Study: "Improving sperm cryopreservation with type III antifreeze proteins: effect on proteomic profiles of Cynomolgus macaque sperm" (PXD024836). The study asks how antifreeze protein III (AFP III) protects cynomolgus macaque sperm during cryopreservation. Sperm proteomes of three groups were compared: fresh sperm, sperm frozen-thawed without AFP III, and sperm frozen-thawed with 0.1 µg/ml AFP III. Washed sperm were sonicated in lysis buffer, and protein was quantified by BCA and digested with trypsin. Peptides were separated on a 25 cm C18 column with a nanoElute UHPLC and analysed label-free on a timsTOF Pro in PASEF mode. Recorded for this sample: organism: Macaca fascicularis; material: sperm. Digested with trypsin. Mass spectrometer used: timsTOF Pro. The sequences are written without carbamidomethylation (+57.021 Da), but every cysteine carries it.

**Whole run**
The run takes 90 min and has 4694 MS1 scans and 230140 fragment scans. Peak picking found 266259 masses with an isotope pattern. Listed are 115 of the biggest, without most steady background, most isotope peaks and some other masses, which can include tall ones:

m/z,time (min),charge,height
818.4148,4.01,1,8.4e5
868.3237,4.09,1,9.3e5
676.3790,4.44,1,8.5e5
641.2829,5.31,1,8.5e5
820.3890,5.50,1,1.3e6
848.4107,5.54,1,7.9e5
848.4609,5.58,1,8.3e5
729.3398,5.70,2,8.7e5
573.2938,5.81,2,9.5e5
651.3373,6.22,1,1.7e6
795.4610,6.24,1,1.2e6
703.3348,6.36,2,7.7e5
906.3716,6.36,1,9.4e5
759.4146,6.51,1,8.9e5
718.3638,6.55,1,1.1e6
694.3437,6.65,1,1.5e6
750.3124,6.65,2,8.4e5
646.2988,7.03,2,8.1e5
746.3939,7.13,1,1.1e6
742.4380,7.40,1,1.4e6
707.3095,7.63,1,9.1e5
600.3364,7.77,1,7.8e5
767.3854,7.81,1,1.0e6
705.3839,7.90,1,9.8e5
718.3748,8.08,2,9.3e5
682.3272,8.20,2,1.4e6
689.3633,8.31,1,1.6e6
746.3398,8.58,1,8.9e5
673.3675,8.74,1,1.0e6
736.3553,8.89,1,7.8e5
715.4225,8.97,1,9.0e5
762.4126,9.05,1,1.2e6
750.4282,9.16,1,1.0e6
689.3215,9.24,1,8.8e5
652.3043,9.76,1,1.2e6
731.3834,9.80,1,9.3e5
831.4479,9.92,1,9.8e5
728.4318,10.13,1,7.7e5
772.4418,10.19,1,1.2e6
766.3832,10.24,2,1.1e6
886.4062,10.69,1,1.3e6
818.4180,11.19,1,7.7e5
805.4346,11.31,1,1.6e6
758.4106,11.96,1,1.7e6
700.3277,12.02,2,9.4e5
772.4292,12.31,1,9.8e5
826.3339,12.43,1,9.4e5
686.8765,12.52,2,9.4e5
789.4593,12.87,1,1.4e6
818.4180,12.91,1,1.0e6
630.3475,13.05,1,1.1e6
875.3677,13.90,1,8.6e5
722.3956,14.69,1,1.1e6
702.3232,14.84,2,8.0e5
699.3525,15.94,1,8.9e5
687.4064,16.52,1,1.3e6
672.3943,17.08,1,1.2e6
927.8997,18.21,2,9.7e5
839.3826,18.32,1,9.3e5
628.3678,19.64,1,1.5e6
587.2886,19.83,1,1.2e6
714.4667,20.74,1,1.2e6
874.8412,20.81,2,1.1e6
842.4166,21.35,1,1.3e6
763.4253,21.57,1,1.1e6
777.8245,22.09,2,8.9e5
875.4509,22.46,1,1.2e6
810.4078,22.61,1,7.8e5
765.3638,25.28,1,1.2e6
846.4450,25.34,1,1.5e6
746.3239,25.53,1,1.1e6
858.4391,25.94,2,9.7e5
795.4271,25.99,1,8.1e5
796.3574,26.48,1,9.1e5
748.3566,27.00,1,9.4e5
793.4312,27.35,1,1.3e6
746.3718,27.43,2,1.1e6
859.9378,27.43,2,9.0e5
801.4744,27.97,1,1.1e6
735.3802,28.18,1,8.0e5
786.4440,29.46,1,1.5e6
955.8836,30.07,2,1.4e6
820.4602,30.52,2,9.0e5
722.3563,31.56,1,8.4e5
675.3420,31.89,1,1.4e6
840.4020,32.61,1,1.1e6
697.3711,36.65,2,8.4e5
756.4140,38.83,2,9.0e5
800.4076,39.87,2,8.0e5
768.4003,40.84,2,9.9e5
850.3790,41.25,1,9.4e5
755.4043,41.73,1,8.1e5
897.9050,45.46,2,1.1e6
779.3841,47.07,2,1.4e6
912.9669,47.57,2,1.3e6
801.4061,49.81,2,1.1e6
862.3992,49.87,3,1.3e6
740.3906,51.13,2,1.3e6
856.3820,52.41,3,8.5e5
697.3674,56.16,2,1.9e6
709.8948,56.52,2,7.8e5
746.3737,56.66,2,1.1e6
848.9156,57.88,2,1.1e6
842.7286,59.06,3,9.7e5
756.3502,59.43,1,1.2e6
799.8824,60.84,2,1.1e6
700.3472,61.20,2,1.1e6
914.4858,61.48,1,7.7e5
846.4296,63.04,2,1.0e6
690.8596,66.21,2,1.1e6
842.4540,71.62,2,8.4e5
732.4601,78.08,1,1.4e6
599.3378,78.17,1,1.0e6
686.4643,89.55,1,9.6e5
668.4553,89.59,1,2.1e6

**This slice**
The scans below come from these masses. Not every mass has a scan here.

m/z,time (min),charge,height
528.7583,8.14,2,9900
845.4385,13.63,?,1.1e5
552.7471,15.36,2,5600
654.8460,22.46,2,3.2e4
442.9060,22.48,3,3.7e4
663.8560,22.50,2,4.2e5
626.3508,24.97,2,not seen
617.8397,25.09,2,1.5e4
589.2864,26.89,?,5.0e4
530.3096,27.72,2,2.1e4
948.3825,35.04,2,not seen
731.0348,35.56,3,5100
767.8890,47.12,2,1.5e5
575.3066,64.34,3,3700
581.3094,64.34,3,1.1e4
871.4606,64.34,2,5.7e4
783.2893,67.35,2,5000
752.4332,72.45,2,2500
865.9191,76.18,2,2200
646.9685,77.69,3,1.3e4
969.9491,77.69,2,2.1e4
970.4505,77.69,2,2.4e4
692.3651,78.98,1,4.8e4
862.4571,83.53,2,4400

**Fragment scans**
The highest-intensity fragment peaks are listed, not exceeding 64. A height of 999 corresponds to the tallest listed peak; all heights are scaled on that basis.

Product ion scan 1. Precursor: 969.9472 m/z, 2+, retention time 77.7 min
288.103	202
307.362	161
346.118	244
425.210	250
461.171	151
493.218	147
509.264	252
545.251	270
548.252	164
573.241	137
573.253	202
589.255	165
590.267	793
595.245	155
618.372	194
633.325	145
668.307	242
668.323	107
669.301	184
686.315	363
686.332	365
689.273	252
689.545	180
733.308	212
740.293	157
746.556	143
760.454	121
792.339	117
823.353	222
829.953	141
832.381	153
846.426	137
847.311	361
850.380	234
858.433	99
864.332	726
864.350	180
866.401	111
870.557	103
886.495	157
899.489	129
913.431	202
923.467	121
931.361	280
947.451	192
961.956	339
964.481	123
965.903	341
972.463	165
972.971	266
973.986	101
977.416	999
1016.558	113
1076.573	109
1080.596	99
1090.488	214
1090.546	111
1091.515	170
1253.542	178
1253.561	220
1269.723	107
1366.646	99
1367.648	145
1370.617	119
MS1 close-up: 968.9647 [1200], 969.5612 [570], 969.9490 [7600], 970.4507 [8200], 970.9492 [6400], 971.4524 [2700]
Possible sequences:
1. SEENILYLLCNPWCK, confident
Peak labels: b3 346.118, y3 493.218, a5 545.251, b5 573.253, y4 590.267, b6-H2O 668.323, b6-NH3 669.301, b6 686.332, b7-NH3 832.381, y6-NH3 847.311, y6 864.350, y7 977.416, y8 1090.488, y9 1253.561, y10 1366.646, y10 isotope 1367.648

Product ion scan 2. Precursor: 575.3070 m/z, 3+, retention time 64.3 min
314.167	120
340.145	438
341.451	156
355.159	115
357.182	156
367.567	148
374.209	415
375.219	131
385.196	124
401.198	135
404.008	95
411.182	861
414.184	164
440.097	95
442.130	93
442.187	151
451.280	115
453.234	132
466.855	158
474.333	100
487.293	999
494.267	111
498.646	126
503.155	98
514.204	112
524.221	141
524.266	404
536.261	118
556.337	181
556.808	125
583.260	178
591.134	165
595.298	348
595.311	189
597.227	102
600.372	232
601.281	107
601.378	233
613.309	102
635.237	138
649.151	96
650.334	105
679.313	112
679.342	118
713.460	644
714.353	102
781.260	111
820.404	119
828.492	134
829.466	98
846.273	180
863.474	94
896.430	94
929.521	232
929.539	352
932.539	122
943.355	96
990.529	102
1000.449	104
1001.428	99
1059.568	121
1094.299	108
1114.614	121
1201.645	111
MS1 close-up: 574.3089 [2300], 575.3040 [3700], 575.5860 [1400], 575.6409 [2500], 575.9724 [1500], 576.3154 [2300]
Possible sequences:
1. (pyro)-EVEALAAETDLLLAQR, likely
Peak labels: int(EAL) 314.167, b3 340.145, y3-NH3 357.182, y3 374.209, b4 411.182, y4 487.293, b5 524.266, y10-NH3++ 556.808, b6 595.311, y5 600.372, y6 713.460, y7 828.492, b9 896.430, y8 929.539

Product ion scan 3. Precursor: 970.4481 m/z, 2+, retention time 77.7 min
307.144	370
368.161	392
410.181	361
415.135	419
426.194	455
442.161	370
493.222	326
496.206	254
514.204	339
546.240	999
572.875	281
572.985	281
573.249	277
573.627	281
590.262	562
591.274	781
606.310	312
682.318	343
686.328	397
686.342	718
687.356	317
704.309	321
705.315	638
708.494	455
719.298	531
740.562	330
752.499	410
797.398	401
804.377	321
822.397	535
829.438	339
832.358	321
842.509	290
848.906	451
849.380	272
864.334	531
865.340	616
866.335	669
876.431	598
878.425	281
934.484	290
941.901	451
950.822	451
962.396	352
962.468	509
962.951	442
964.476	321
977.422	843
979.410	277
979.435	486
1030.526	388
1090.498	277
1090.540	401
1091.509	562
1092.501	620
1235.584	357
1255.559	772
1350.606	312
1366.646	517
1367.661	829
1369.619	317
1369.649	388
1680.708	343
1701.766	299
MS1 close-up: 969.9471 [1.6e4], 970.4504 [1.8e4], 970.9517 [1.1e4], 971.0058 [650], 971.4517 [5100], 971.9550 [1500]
Against scan 1, the neutral mass is about 1.00 Da heavier. The peaks in common include that scan's b5, b6 and y3. Shifted by that mass: that scan's y6 to 865.340, y8 to 1091.509, y10 to 1367.661.
Possible sequences:
1. SEENILYLLCN(deam)PWCK, possible
2. SEENILYLLCNPWCK with an M+1 precursor, unlikely
Peak labels (first sequence): y2 307.144, b4-H2O 442.161, y3 493.222, b5 573.249, b6 686.342, y5 705.315, b7-NH3 832.358, y6 865.340, a8 934.484, b8 962.468, y8 1091.509, b10 1235.584, b11 1350.606, y10 1367.661

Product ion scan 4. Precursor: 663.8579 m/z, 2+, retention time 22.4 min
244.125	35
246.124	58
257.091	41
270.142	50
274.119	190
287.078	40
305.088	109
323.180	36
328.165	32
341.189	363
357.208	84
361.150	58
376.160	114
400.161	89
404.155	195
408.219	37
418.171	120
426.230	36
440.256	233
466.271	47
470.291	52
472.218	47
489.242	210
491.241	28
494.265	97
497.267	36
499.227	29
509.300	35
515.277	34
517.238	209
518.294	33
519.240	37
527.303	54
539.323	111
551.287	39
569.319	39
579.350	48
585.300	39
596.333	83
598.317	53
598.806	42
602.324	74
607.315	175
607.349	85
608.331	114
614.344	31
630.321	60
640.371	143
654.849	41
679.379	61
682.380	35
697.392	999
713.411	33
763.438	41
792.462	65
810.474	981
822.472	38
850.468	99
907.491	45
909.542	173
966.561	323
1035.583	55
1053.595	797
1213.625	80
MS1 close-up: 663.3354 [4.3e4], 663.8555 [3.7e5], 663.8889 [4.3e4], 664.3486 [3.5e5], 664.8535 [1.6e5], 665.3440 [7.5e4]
Possible sequences:
1. LCSGVLGTVVHGK, confident
Peak labels: int(SGV) 244.125, a2 246.124, b2 274.119, int(CSG-H2O) 287.078, int(CSG) 305.088, y3-H2O 323.180, y3 341.189, int(SGVL) 357.208, b3 361.150, b4-H2O 400.161, int(CSGV) 404.155, b4 418.171, y4 440.256, a5 489.242, b5-H2O 499.227, b5 517.238, y11-H2O++ 518.294, y11++ 527.303, y5 539.323, y12-NH3++ 598.806, a6 602.324, y12++ 607.315, b6 630.321, y6 640.371, precursor-H2O++ 654.849, y7-H2O 679.379, y7 697.392, y8-H2O 792.462, y8 810.474, y9 909.542, y10 966.561, y11-H2O 1035.583, y11 1053.595, y12 1213.625

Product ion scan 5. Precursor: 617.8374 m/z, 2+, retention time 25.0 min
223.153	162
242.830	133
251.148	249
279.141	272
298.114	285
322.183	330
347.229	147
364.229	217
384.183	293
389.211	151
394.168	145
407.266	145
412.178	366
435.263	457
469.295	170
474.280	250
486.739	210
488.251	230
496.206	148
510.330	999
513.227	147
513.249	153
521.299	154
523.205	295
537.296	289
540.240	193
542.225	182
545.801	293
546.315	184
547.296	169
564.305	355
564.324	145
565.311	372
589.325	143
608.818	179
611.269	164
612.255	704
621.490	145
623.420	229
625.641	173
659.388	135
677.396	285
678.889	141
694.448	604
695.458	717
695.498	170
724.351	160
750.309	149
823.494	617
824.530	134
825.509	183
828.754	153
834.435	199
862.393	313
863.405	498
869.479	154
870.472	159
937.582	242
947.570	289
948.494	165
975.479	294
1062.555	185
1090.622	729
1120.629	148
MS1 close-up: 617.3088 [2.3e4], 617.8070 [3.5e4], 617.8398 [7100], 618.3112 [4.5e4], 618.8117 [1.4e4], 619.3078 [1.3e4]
Possible sequences:
1. GSGN(-nh3)LEAIHIIK, likely
Peak labels: int(AIH) 322.183, int(IHI) 364.229, a5 384.183, b5-H2O 394.168, b5 412.178, b10++ 488.251, y4 510.330, b6-H2O 523.205, y10-NH3++ 537.296, y10++ 545.801, y11++ 589.325, b7 612.255, y5 623.420, y6 694.448, y7 823.494, b9 862.393, b10 975.479, y10 1090.622

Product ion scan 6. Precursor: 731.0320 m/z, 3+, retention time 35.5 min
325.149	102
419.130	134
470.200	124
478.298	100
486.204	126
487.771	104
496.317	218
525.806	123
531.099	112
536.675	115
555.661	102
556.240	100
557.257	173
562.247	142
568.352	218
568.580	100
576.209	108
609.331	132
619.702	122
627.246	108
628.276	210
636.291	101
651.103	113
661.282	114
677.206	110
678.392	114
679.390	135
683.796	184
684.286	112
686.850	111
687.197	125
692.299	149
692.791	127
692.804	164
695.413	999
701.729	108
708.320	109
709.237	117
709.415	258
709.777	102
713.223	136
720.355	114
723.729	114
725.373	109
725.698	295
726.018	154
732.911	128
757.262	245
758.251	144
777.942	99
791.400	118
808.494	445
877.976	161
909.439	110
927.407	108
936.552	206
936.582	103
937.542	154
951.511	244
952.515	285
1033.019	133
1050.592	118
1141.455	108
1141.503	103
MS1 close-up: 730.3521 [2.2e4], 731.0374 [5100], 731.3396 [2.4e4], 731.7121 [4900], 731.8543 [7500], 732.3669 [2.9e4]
Possible sequences:
1. ECFSNHPLGVNQLQALHVK, probable
Peak labels: b3-H2O 419.130, int(FSNH) 486.204, y4 496.317, y9++ 525.806, b10-H2O++ 562.247, int(PLGVNQ) 609.331, b11++ 628.276, y6-NH3 678.392, b12-NH3++ 683.796, b12++ 692.299, b12++ isotope 692.804, y6 695.413, b6-H2O 757.262, b6-NH3 758.251, y7 808.494, y16++ 877.976, y8 936.552, y17++ 951.511, y9 1050.592, b10 1141.503

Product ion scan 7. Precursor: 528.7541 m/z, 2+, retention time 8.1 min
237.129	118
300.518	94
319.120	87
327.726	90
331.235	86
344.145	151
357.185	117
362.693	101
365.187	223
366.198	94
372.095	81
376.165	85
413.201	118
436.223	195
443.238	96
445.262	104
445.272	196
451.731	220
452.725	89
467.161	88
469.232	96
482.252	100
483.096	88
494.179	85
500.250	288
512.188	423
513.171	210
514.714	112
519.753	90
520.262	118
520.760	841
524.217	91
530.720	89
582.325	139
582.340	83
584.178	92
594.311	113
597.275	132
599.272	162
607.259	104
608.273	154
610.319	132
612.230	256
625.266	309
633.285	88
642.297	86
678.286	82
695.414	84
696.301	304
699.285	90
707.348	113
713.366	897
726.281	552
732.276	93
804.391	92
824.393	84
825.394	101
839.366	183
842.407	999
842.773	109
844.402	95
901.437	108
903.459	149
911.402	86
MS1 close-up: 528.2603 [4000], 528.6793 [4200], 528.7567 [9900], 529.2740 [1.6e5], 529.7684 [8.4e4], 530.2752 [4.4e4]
Possible sequences:
1. DVEMHNLAK, confident
Peak labels: y3 331.235, b3 344.145, y6++ 357.185, int(HNL) 365.187, y7-NH3++ 413.201, int(HNLA) 436.223, y4 445.272, int(EMHN) 512.188, precursor-H2O++ 519.753, y5 582.340, b5 612.230, y6 713.366, b6 726.281, y7-H2O 824.393, y7-NH3 825.394, b7 839.366, y7 842.407

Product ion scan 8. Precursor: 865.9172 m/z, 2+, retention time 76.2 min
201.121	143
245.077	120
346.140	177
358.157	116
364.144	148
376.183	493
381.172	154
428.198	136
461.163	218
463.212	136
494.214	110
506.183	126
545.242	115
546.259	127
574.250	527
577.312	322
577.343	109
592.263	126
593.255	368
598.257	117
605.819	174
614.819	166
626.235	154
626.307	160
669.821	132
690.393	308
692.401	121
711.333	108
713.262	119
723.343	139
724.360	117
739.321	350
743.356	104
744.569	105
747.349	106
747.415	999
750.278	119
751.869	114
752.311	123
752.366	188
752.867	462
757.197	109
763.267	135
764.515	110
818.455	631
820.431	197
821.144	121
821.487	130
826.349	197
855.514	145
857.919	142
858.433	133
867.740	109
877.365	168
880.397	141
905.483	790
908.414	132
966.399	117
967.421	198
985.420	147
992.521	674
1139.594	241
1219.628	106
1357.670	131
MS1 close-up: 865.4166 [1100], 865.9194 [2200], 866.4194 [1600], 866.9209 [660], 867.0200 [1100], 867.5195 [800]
Possible sequences:
1. DIFSEFSSAGLTDITK, confident
Peak labels: a2 201.121, int(FSE) 364.144, b3 376.183, b4 463.212, b5-H2O 574.250, y5 577.312, b5 592.263, y12-NH3++ 626.307, y13-NH3++ 669.821, y6 690.393, b6 739.321, y14-NH3++ 743.356, y7 747.415, y14++ 751.869, y14++ isotope 752.366, y8 818.455, b7 826.349, y9 905.483, b9-H2O 966.399, y10 992.521, y11 1139.594

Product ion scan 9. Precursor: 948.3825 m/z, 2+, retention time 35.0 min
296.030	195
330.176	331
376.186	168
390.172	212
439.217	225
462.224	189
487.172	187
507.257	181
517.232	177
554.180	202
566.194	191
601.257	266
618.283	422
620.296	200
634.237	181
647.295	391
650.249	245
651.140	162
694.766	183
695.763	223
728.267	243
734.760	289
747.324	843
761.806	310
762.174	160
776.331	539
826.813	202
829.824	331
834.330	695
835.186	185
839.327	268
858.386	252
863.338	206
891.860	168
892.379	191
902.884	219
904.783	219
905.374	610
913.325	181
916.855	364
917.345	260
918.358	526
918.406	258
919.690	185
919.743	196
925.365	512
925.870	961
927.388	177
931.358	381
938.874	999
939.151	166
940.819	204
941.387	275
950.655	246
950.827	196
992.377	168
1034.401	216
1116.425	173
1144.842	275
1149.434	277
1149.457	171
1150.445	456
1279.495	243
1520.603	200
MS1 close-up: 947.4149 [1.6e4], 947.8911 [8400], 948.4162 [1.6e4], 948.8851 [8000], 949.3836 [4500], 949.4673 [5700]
Possible sequences:
1. DLFNQEDEEEEDEVR, confident
Peak labels: b3 376.186, int(FNQ) 390.172, int(NQED) 487.172, b5-NH3 601.257, b5 618.283, y5 647.295, y11-H2O++ 694.766, b6 747.324, y6 776.331, y13++ 834.330, y7 905.374, y8 1034.401, y9 1149.457, y12 1520.603

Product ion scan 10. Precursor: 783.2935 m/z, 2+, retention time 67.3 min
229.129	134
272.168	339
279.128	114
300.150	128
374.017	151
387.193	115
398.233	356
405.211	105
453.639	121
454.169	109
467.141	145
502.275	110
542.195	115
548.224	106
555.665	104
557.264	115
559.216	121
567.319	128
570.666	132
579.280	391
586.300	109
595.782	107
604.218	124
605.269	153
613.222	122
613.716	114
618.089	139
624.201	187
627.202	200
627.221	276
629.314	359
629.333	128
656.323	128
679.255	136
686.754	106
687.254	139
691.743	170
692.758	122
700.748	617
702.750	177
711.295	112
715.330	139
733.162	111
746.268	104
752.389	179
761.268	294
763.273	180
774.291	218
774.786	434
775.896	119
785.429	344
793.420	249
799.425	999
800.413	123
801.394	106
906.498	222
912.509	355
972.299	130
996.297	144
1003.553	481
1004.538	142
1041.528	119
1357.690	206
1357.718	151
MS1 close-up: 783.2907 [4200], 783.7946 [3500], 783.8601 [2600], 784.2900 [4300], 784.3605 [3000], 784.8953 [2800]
Possible sequences:
1. DGGDSTCGGPGMSDPR, unlikely
Peak labels: y2 272.168, y3 387.193, y11-NH3++ 559.216, y5 605.269, precursor-H2O++ 774.291, precursor-NH3++ 774.786

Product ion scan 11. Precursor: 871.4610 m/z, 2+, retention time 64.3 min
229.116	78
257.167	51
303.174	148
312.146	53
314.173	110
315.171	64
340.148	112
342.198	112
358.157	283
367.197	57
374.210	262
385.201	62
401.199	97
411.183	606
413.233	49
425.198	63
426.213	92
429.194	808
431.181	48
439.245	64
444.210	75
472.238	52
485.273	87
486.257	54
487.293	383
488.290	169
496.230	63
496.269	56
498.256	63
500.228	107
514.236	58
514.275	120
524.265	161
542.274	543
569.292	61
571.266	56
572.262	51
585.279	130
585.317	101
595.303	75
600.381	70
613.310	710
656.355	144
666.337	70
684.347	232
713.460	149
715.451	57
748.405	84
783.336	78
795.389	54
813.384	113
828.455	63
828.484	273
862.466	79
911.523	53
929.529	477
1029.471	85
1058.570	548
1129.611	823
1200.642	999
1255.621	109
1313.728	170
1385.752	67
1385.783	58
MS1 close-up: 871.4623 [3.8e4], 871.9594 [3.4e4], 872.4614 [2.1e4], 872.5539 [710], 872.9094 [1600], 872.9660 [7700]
Possible sequences:
1. EVEALAAETDLLLAQR, confident
Peak labels: b2 229.116, y2 303.174, b3-H2O 340.148, int(DLL) 342.198, b3 358.157, y3 374.210, int(EALA) 385.201, a4 401.199, b4-H2O 411.183, int(VEAL) 413.233, b4 429.194, y4 487.293, b5-H2O 524.265, b5 542.274, a6 585.317, b6-H2O 595.303, y5 600.381, b6 613.310, a7 656.355, b7-H2O 666.337, b7 684.347, y6 713.460, y14-H2O++ 748.405, b8-H2O 795.389, b8 813.384, y7 828.484, precursor-H2O++ 862.466, y8-H2O 911.523, y8 929.529, b10 1029.471, y9 1058.570, y10 1129.611, y11 1200.642, b12 1255.621, y12 1313.728

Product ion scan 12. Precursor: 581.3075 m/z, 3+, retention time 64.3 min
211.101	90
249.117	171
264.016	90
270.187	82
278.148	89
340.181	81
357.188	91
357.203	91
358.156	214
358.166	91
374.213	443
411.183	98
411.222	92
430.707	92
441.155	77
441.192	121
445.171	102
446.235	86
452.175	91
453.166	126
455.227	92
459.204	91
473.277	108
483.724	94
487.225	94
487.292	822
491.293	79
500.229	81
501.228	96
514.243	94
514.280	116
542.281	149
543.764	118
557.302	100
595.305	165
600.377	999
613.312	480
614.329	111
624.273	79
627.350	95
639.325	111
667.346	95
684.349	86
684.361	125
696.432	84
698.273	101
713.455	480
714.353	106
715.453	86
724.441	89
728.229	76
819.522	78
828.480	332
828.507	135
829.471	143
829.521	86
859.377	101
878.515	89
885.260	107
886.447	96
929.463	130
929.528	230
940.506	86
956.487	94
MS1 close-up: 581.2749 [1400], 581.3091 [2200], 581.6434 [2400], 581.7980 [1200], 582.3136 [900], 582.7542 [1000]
The same neutral mass as scan 11, in a different charge state and at about the same time. Recurring here: that scan's b5, b6, b7, y3, y4, y5, y6 and y8.
Possible sequences:
1. EVEALAAETDLLLAQR, confident
Peak labels: y3-NH3 357.188, b3 358.156, y3 374.213, b4-H2O 411.183, int(ETDL) 459.204, y4 487.292, a5 514.280, b5 542.281, b6-H2O 595.305, y5 600.377, b6 613.312, b7 684.361, y6-NH3 696.432, y6 713.455, y7 828.507, y8 929.528

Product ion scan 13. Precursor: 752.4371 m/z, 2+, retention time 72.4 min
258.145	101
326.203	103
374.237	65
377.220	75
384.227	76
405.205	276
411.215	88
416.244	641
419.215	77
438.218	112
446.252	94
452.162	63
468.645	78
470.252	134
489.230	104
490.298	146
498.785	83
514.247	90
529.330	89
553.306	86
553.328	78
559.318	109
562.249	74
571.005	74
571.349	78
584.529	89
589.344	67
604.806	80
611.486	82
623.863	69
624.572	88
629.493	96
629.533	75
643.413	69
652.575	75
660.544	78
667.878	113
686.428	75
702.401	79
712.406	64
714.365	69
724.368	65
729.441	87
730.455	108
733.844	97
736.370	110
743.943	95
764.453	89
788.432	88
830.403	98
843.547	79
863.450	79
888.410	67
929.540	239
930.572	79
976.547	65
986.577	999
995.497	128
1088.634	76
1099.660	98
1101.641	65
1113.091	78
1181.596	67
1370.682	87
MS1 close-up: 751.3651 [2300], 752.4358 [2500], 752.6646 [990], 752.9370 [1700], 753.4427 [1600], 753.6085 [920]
Possible sequences:
1. IGSFLGSLSLLPATK, probable
Peak labels: b3 258.145, b4 405.205, y4 416.244, y5 529.330, y12++ 623.863, y7-NH3 712.406, y7 729.441, y9 929.540, y10 986.577, b11 1088.634, y11 1099.660

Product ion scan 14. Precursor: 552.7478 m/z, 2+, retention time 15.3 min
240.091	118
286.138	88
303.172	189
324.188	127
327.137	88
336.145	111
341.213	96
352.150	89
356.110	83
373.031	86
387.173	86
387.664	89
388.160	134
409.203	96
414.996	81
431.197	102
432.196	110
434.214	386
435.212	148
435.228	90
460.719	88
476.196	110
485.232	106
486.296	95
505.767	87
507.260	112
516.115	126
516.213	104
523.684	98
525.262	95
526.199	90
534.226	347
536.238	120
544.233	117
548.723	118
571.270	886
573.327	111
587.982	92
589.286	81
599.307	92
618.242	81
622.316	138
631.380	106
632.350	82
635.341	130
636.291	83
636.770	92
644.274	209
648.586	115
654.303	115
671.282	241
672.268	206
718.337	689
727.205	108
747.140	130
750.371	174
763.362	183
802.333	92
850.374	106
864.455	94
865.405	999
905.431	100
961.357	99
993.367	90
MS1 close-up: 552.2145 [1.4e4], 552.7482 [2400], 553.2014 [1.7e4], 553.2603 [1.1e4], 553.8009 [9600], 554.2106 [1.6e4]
Possible sequences:
1. QE(-h2o)FFHMQR, probable
Peak labels: b2 240.091, y4++ 286.138, y2 303.172, b5-H2O++ 327.137, b5++ 336.145, b3 387.173, int(FFH) 432.196, y3 434.214, b4-H2O 516.213, b4 534.226, precursor-NH3++ 544.233, y4 571.270, b5 671.282, y5 718.337, b6 802.333, y6 865.405

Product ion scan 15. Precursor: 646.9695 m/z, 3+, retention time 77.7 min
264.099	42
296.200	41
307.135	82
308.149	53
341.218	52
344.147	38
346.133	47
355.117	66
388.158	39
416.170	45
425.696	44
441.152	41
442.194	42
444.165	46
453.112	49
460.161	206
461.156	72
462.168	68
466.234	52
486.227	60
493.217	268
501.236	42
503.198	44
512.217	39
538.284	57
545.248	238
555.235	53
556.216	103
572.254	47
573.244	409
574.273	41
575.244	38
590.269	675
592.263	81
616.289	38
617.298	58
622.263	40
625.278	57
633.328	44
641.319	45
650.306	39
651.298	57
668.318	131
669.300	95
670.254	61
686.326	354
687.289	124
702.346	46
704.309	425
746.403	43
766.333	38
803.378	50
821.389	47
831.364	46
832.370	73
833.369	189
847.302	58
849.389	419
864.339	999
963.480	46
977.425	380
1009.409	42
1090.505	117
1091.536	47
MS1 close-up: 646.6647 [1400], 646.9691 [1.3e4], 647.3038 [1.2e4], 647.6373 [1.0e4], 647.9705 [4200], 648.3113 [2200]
The same neutral mass as scan 1, in a different charge state and at about the same time. The peaks in common include scan 1's b5, b6, y3, y4, y6, y7 and y8.
Possible sequences:
1. SEENILYLLCNPWCK, confident
Peak labels: y5-NH3++ 344.147, int(LCN) 388.158, int(PWC) 444.165, b4 460.161, y3 493.217, a5 545.248, b5-H2O 555.235, b5-NH3 556.216, y4-H2O 572.254, b5 573.244, y4 590.269, b6-H2O 668.318, b6-NH3 669.300, b6 686.326, y5-NH3 687.289, y5 704.309, a7 821.389, b7-NH3 832.370, b7 849.389, y6 864.339, y7 977.425, y8 1090.505

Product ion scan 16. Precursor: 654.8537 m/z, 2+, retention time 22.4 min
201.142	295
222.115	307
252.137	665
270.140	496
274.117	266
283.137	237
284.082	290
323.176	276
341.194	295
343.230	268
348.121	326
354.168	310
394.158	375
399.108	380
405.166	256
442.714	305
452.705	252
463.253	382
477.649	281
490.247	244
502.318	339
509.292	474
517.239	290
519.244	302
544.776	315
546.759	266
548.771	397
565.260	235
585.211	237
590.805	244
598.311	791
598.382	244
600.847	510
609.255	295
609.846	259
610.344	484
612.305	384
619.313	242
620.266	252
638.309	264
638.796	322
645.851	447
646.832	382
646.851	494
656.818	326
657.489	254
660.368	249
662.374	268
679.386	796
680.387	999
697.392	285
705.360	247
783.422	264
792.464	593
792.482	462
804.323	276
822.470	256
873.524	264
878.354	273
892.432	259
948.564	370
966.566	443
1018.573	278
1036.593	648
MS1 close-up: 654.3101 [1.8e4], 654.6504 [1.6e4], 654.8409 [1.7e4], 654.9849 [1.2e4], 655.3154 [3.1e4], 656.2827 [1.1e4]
Relative to scan 4, this peptide measures about 18.01 Da lighter. Recurring here: scan 4's b2, b5 and y3. Moved by the same mass, divided by the ion's charge: that scan's y7 to 679.386, y8 to 792.464, y10 to 948.564, y12++ to 598.311.
Possible sequences:
1. LCSGVLGT(-h2o)VVHGK, likely
Peak labels: b2 274.117, y3 341.194, y11-H2O++ 509.292, b5 517.239, y12++ 598.311, b6-H2O 612.305, precursor-H2O++ 645.851, y7-NH3 662.374, y7 679.386, y8 792.464, y9-H2O 873.524, y10 948.564, y11-NH3 1018.573

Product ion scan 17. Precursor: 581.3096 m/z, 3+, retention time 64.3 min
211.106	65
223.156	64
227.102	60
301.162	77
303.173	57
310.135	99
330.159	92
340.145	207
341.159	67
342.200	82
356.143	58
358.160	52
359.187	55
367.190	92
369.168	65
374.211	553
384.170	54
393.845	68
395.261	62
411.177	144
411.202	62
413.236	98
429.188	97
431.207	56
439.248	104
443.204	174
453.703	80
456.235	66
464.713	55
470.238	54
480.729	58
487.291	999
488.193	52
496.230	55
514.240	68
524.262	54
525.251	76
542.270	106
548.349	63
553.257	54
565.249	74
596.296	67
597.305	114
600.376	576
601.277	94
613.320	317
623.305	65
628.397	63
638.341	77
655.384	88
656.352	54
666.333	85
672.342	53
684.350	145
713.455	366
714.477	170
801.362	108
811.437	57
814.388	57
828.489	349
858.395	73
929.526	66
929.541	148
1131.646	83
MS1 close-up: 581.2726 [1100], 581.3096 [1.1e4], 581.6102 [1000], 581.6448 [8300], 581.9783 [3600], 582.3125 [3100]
The same neutral mass as scan 11, in a different charge state and at about the same time. Recurring here: scan 11's b7, y2, y3, y4, y5, y6, y7 and y8.
Possible sequences:
1. EVEALAAETDLLLAQR, confident
Peak labels: b2-H2O 211.106, y2 303.173, a3 330.159, b3-H2O 340.145, int(DLL) 342.200, b3 358.160, y3 374.211, b4-H2O 411.177, int(VEAL) 413.236, b4 429.188, y4 487.291, b5-H2O 524.262, b5 542.270, y5 600.376, b6 613.320, a7 656.352, b7-H2O 666.333, b7 684.350, y6 713.455, y7 828.489, y8 929.541

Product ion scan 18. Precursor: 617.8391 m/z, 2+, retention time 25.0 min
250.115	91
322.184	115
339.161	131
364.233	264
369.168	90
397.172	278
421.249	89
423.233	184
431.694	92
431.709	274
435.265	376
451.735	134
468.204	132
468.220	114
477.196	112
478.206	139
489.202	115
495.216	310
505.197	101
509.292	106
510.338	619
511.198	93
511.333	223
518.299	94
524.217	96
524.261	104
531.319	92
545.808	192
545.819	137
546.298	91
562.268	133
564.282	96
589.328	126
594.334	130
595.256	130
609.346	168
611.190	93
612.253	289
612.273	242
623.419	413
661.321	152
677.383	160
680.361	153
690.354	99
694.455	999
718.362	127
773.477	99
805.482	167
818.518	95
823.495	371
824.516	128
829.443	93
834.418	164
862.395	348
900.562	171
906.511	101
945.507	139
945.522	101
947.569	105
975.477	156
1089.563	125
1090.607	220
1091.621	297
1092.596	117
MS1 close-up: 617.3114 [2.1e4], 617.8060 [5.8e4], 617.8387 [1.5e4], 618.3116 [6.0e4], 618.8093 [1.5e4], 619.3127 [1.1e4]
Possible sequences:
1. GSGN(-nh3)LEAIHIIK, likely
Peak labels: int(AIH) 322.184, int(IHI) 364.233, b9++ 431.709, int(AIHI) 435.265, y4 510.338, y10++ 545.819, y11++ 589.328, b7 612.253, y5 623.419, y6 694.455, y7-H2O 805.482, y7 823.495, b9 862.395, b10 975.477, y10 1090.607

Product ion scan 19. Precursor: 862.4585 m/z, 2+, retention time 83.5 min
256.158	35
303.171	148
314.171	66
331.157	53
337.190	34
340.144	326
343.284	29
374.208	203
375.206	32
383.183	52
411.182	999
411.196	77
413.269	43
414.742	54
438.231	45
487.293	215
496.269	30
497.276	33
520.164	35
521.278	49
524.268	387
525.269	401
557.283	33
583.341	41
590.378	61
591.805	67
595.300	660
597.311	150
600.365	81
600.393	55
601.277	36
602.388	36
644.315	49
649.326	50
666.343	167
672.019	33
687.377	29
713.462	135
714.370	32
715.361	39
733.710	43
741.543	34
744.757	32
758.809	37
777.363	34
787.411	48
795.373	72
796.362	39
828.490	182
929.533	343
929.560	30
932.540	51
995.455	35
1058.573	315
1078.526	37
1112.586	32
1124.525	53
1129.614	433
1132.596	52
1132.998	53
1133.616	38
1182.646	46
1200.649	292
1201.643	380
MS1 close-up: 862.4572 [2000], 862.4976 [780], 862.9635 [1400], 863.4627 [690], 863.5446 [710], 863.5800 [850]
Compared with scan 12, the neutral mass is about 18.00 Da lighter. Recurring here: that scan's y3, y4, y6, y7 and y8. Shifted by that mass: that scan's b6 to 595.300.
Possible sequences:
1. (pyro)-EVEALAAETDLLLAQR, likely
Peak labels: y2 303.171, b3 340.144, y3 374.208, b4 411.182, y4 487.293, a5 496.269, y9-NH3++ 521.278, b5 524.268, y5-NH3 583.341, b6 595.300, y5 600.393, b7 666.343, y6 713.462, b8-H2O 777.363, b8 795.373, y7 828.490, y8 929.533, y9 1058.573, y10-NH3 1112.586, b11 1124.525, y10 1129.614, y11-H2O 1182.646, y11 1200.649, y11 isotope 1201.643

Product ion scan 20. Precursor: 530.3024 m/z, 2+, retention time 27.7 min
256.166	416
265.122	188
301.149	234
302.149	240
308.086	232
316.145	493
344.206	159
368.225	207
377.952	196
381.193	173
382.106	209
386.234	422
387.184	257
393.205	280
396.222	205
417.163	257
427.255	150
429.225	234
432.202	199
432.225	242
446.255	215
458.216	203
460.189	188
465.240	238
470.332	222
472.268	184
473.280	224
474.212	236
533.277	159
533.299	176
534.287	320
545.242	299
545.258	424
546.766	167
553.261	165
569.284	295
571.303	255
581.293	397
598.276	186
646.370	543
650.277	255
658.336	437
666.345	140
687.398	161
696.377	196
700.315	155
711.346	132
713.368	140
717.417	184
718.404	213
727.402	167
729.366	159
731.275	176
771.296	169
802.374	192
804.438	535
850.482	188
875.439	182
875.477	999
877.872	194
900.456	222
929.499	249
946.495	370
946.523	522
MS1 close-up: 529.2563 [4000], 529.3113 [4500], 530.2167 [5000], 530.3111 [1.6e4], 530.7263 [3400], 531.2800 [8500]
Possible sequences:
1. IAASALSDIAK, confident
Peak labels: b3 256.166, int(AASA) 301.149, int(ALSD) 387.184, b5-H2O 396.222, y4-NH3 429.225, y4 446.255, y10-NH3++ 465.240, y5 533.299, y6 646.370, y7 717.417, b8 729.366, y8 804.438, y9 875.477, y10-NH3 929.499, y10 946.523

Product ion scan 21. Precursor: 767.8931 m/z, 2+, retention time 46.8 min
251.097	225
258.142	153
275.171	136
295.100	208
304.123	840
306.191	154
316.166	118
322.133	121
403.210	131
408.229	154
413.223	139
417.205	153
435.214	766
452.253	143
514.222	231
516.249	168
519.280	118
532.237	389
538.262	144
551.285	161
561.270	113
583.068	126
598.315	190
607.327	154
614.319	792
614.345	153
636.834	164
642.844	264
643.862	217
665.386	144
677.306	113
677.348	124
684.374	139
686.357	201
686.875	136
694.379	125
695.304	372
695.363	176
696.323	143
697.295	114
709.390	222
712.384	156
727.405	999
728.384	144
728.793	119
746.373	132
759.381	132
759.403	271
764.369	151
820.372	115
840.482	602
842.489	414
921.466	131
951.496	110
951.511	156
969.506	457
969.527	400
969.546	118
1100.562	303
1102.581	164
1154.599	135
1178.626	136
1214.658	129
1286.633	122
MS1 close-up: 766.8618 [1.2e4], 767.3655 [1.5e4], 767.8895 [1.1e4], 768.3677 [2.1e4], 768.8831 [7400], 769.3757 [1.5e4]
Possible sequences:
1. YSALMELLTTHQK, confident
Peak labels: b2 251.097, y2-NH3 258.142, y2 275.171, b3-H2O 304.123, int(ALM) 316.166, b3 322.133, b4-H2O 417.205, b4 435.214, y10-H2O++ 598.315, y10++ 607.327, y5 614.319, y11++ 642.844, y12-H2O++ 677.348, y12++ 686.357, b6 695.304, y6-H2O 709.390, y6 727.405, precursor-NH3++ 759.381, y7 840.482, b8 921.466, y8-H2O 951.511, y8 969.546, y9 1100.562

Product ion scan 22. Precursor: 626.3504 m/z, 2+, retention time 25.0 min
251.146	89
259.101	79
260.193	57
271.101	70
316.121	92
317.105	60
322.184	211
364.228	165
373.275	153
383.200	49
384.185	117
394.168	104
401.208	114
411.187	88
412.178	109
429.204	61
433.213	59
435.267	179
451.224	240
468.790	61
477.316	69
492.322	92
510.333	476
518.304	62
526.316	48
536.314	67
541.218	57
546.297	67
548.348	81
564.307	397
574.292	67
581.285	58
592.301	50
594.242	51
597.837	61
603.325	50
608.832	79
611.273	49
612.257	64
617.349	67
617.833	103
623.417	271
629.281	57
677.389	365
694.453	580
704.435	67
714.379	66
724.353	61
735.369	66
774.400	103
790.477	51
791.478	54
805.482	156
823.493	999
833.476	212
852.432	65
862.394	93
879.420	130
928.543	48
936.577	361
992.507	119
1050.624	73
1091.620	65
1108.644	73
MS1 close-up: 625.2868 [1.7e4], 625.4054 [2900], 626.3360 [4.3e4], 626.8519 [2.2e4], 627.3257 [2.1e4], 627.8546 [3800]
Possible sequences:
1. GSGNLEAIHIIK, confident
Peak labels: int(IH) 251.146, int(SGN) 259.101, y2 260.193, b4 316.121, int(AIH) 322.184, int(IHI) 364.228, y3 373.275, a5 401.208, b5-NH3 412.178, b5 429.204, int(AIHI) 435.267, int(EAIH) 451.224, y8++ 468.790, int(IHII) 477.316, y4-H2O 492.322, y4 510.333, b6-NH3 541.218, y11++ 597.837, b7-H2O 611.273, b7-NH3 612.257, precursor-H2O++ 617.349, precursor-NH3++ 617.833, y5 623.417, b7 629.281, y6 694.453, b8-H2O 724.353, y7-H2O 805.482, y7 823.493, b9-NH3 862.394, b9 879.420, y8 936.577, b10 992.507, y9 1050.624

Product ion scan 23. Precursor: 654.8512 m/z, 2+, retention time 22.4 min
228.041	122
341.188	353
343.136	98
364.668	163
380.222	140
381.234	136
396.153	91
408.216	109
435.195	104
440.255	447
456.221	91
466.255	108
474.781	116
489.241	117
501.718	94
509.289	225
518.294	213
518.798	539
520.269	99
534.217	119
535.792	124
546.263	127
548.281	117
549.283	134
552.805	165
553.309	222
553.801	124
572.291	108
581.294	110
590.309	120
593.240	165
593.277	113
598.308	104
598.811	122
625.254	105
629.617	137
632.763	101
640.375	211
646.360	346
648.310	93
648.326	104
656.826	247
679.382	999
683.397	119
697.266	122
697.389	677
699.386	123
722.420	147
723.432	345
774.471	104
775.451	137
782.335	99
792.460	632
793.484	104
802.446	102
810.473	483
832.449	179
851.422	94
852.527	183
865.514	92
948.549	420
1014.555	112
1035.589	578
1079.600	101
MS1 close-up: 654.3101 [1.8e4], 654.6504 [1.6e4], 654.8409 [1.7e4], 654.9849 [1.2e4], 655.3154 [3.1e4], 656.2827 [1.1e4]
Possible sequences:
1. LCSGVLGT(-h2o)VVHGK, unlikely
Peak labels: y3 341.188, b3-H2O 343.136, y4 440.255, y10++ 474.781, y11-H2O++ 509.289, y11++ 518.294, y12++ 598.308, y12++ isotope 598.811, y7 679.382, y8 792.460, b9-H2O 851.422, y10 948.549, y11 1035.589

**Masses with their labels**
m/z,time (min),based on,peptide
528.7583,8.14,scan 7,DVEMHNLAK
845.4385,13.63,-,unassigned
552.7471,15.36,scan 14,QE(-h2o)FFHMQR
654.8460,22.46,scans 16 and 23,LCSGVLGT(-h2o)VVHGK (uncertain)
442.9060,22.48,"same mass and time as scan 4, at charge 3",LCSGVLGTVVHGK
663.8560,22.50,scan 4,LCSGVLGTVVHGK
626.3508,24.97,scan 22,GSGNLEAIHIIK
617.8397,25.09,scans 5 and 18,GSGN(-nh3)LEAIHIIK (uncertain)
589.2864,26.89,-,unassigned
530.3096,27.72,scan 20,IAASALSDIAK
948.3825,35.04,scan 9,DLFNQEDEEEEDEVR
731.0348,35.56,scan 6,ECFSNHPLGVNQLQALHVK
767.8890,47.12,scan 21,YSALMELLTTHQK
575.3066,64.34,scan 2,(pyro)-EVEALAAETDLLLAQR (uncertain)
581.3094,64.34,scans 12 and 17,EVEALAAETDLLLAQR
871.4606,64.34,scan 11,EVEALAAETDLLLAQR
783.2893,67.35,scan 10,DGGDSTCGGPGMSDPR (only a guess)
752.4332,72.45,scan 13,IGSFLGSLSLLPATK
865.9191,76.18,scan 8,DIFSEFSSAGLTDITK
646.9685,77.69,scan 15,SEENILYLLCNPWCK
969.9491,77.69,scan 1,SEENILYLLCNPWCK
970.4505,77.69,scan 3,SEENILYLLCN(deam)PWCK (uncertain)
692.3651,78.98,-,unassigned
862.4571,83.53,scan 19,(pyro)-EVEALAAETDLLLAQR (uncertain)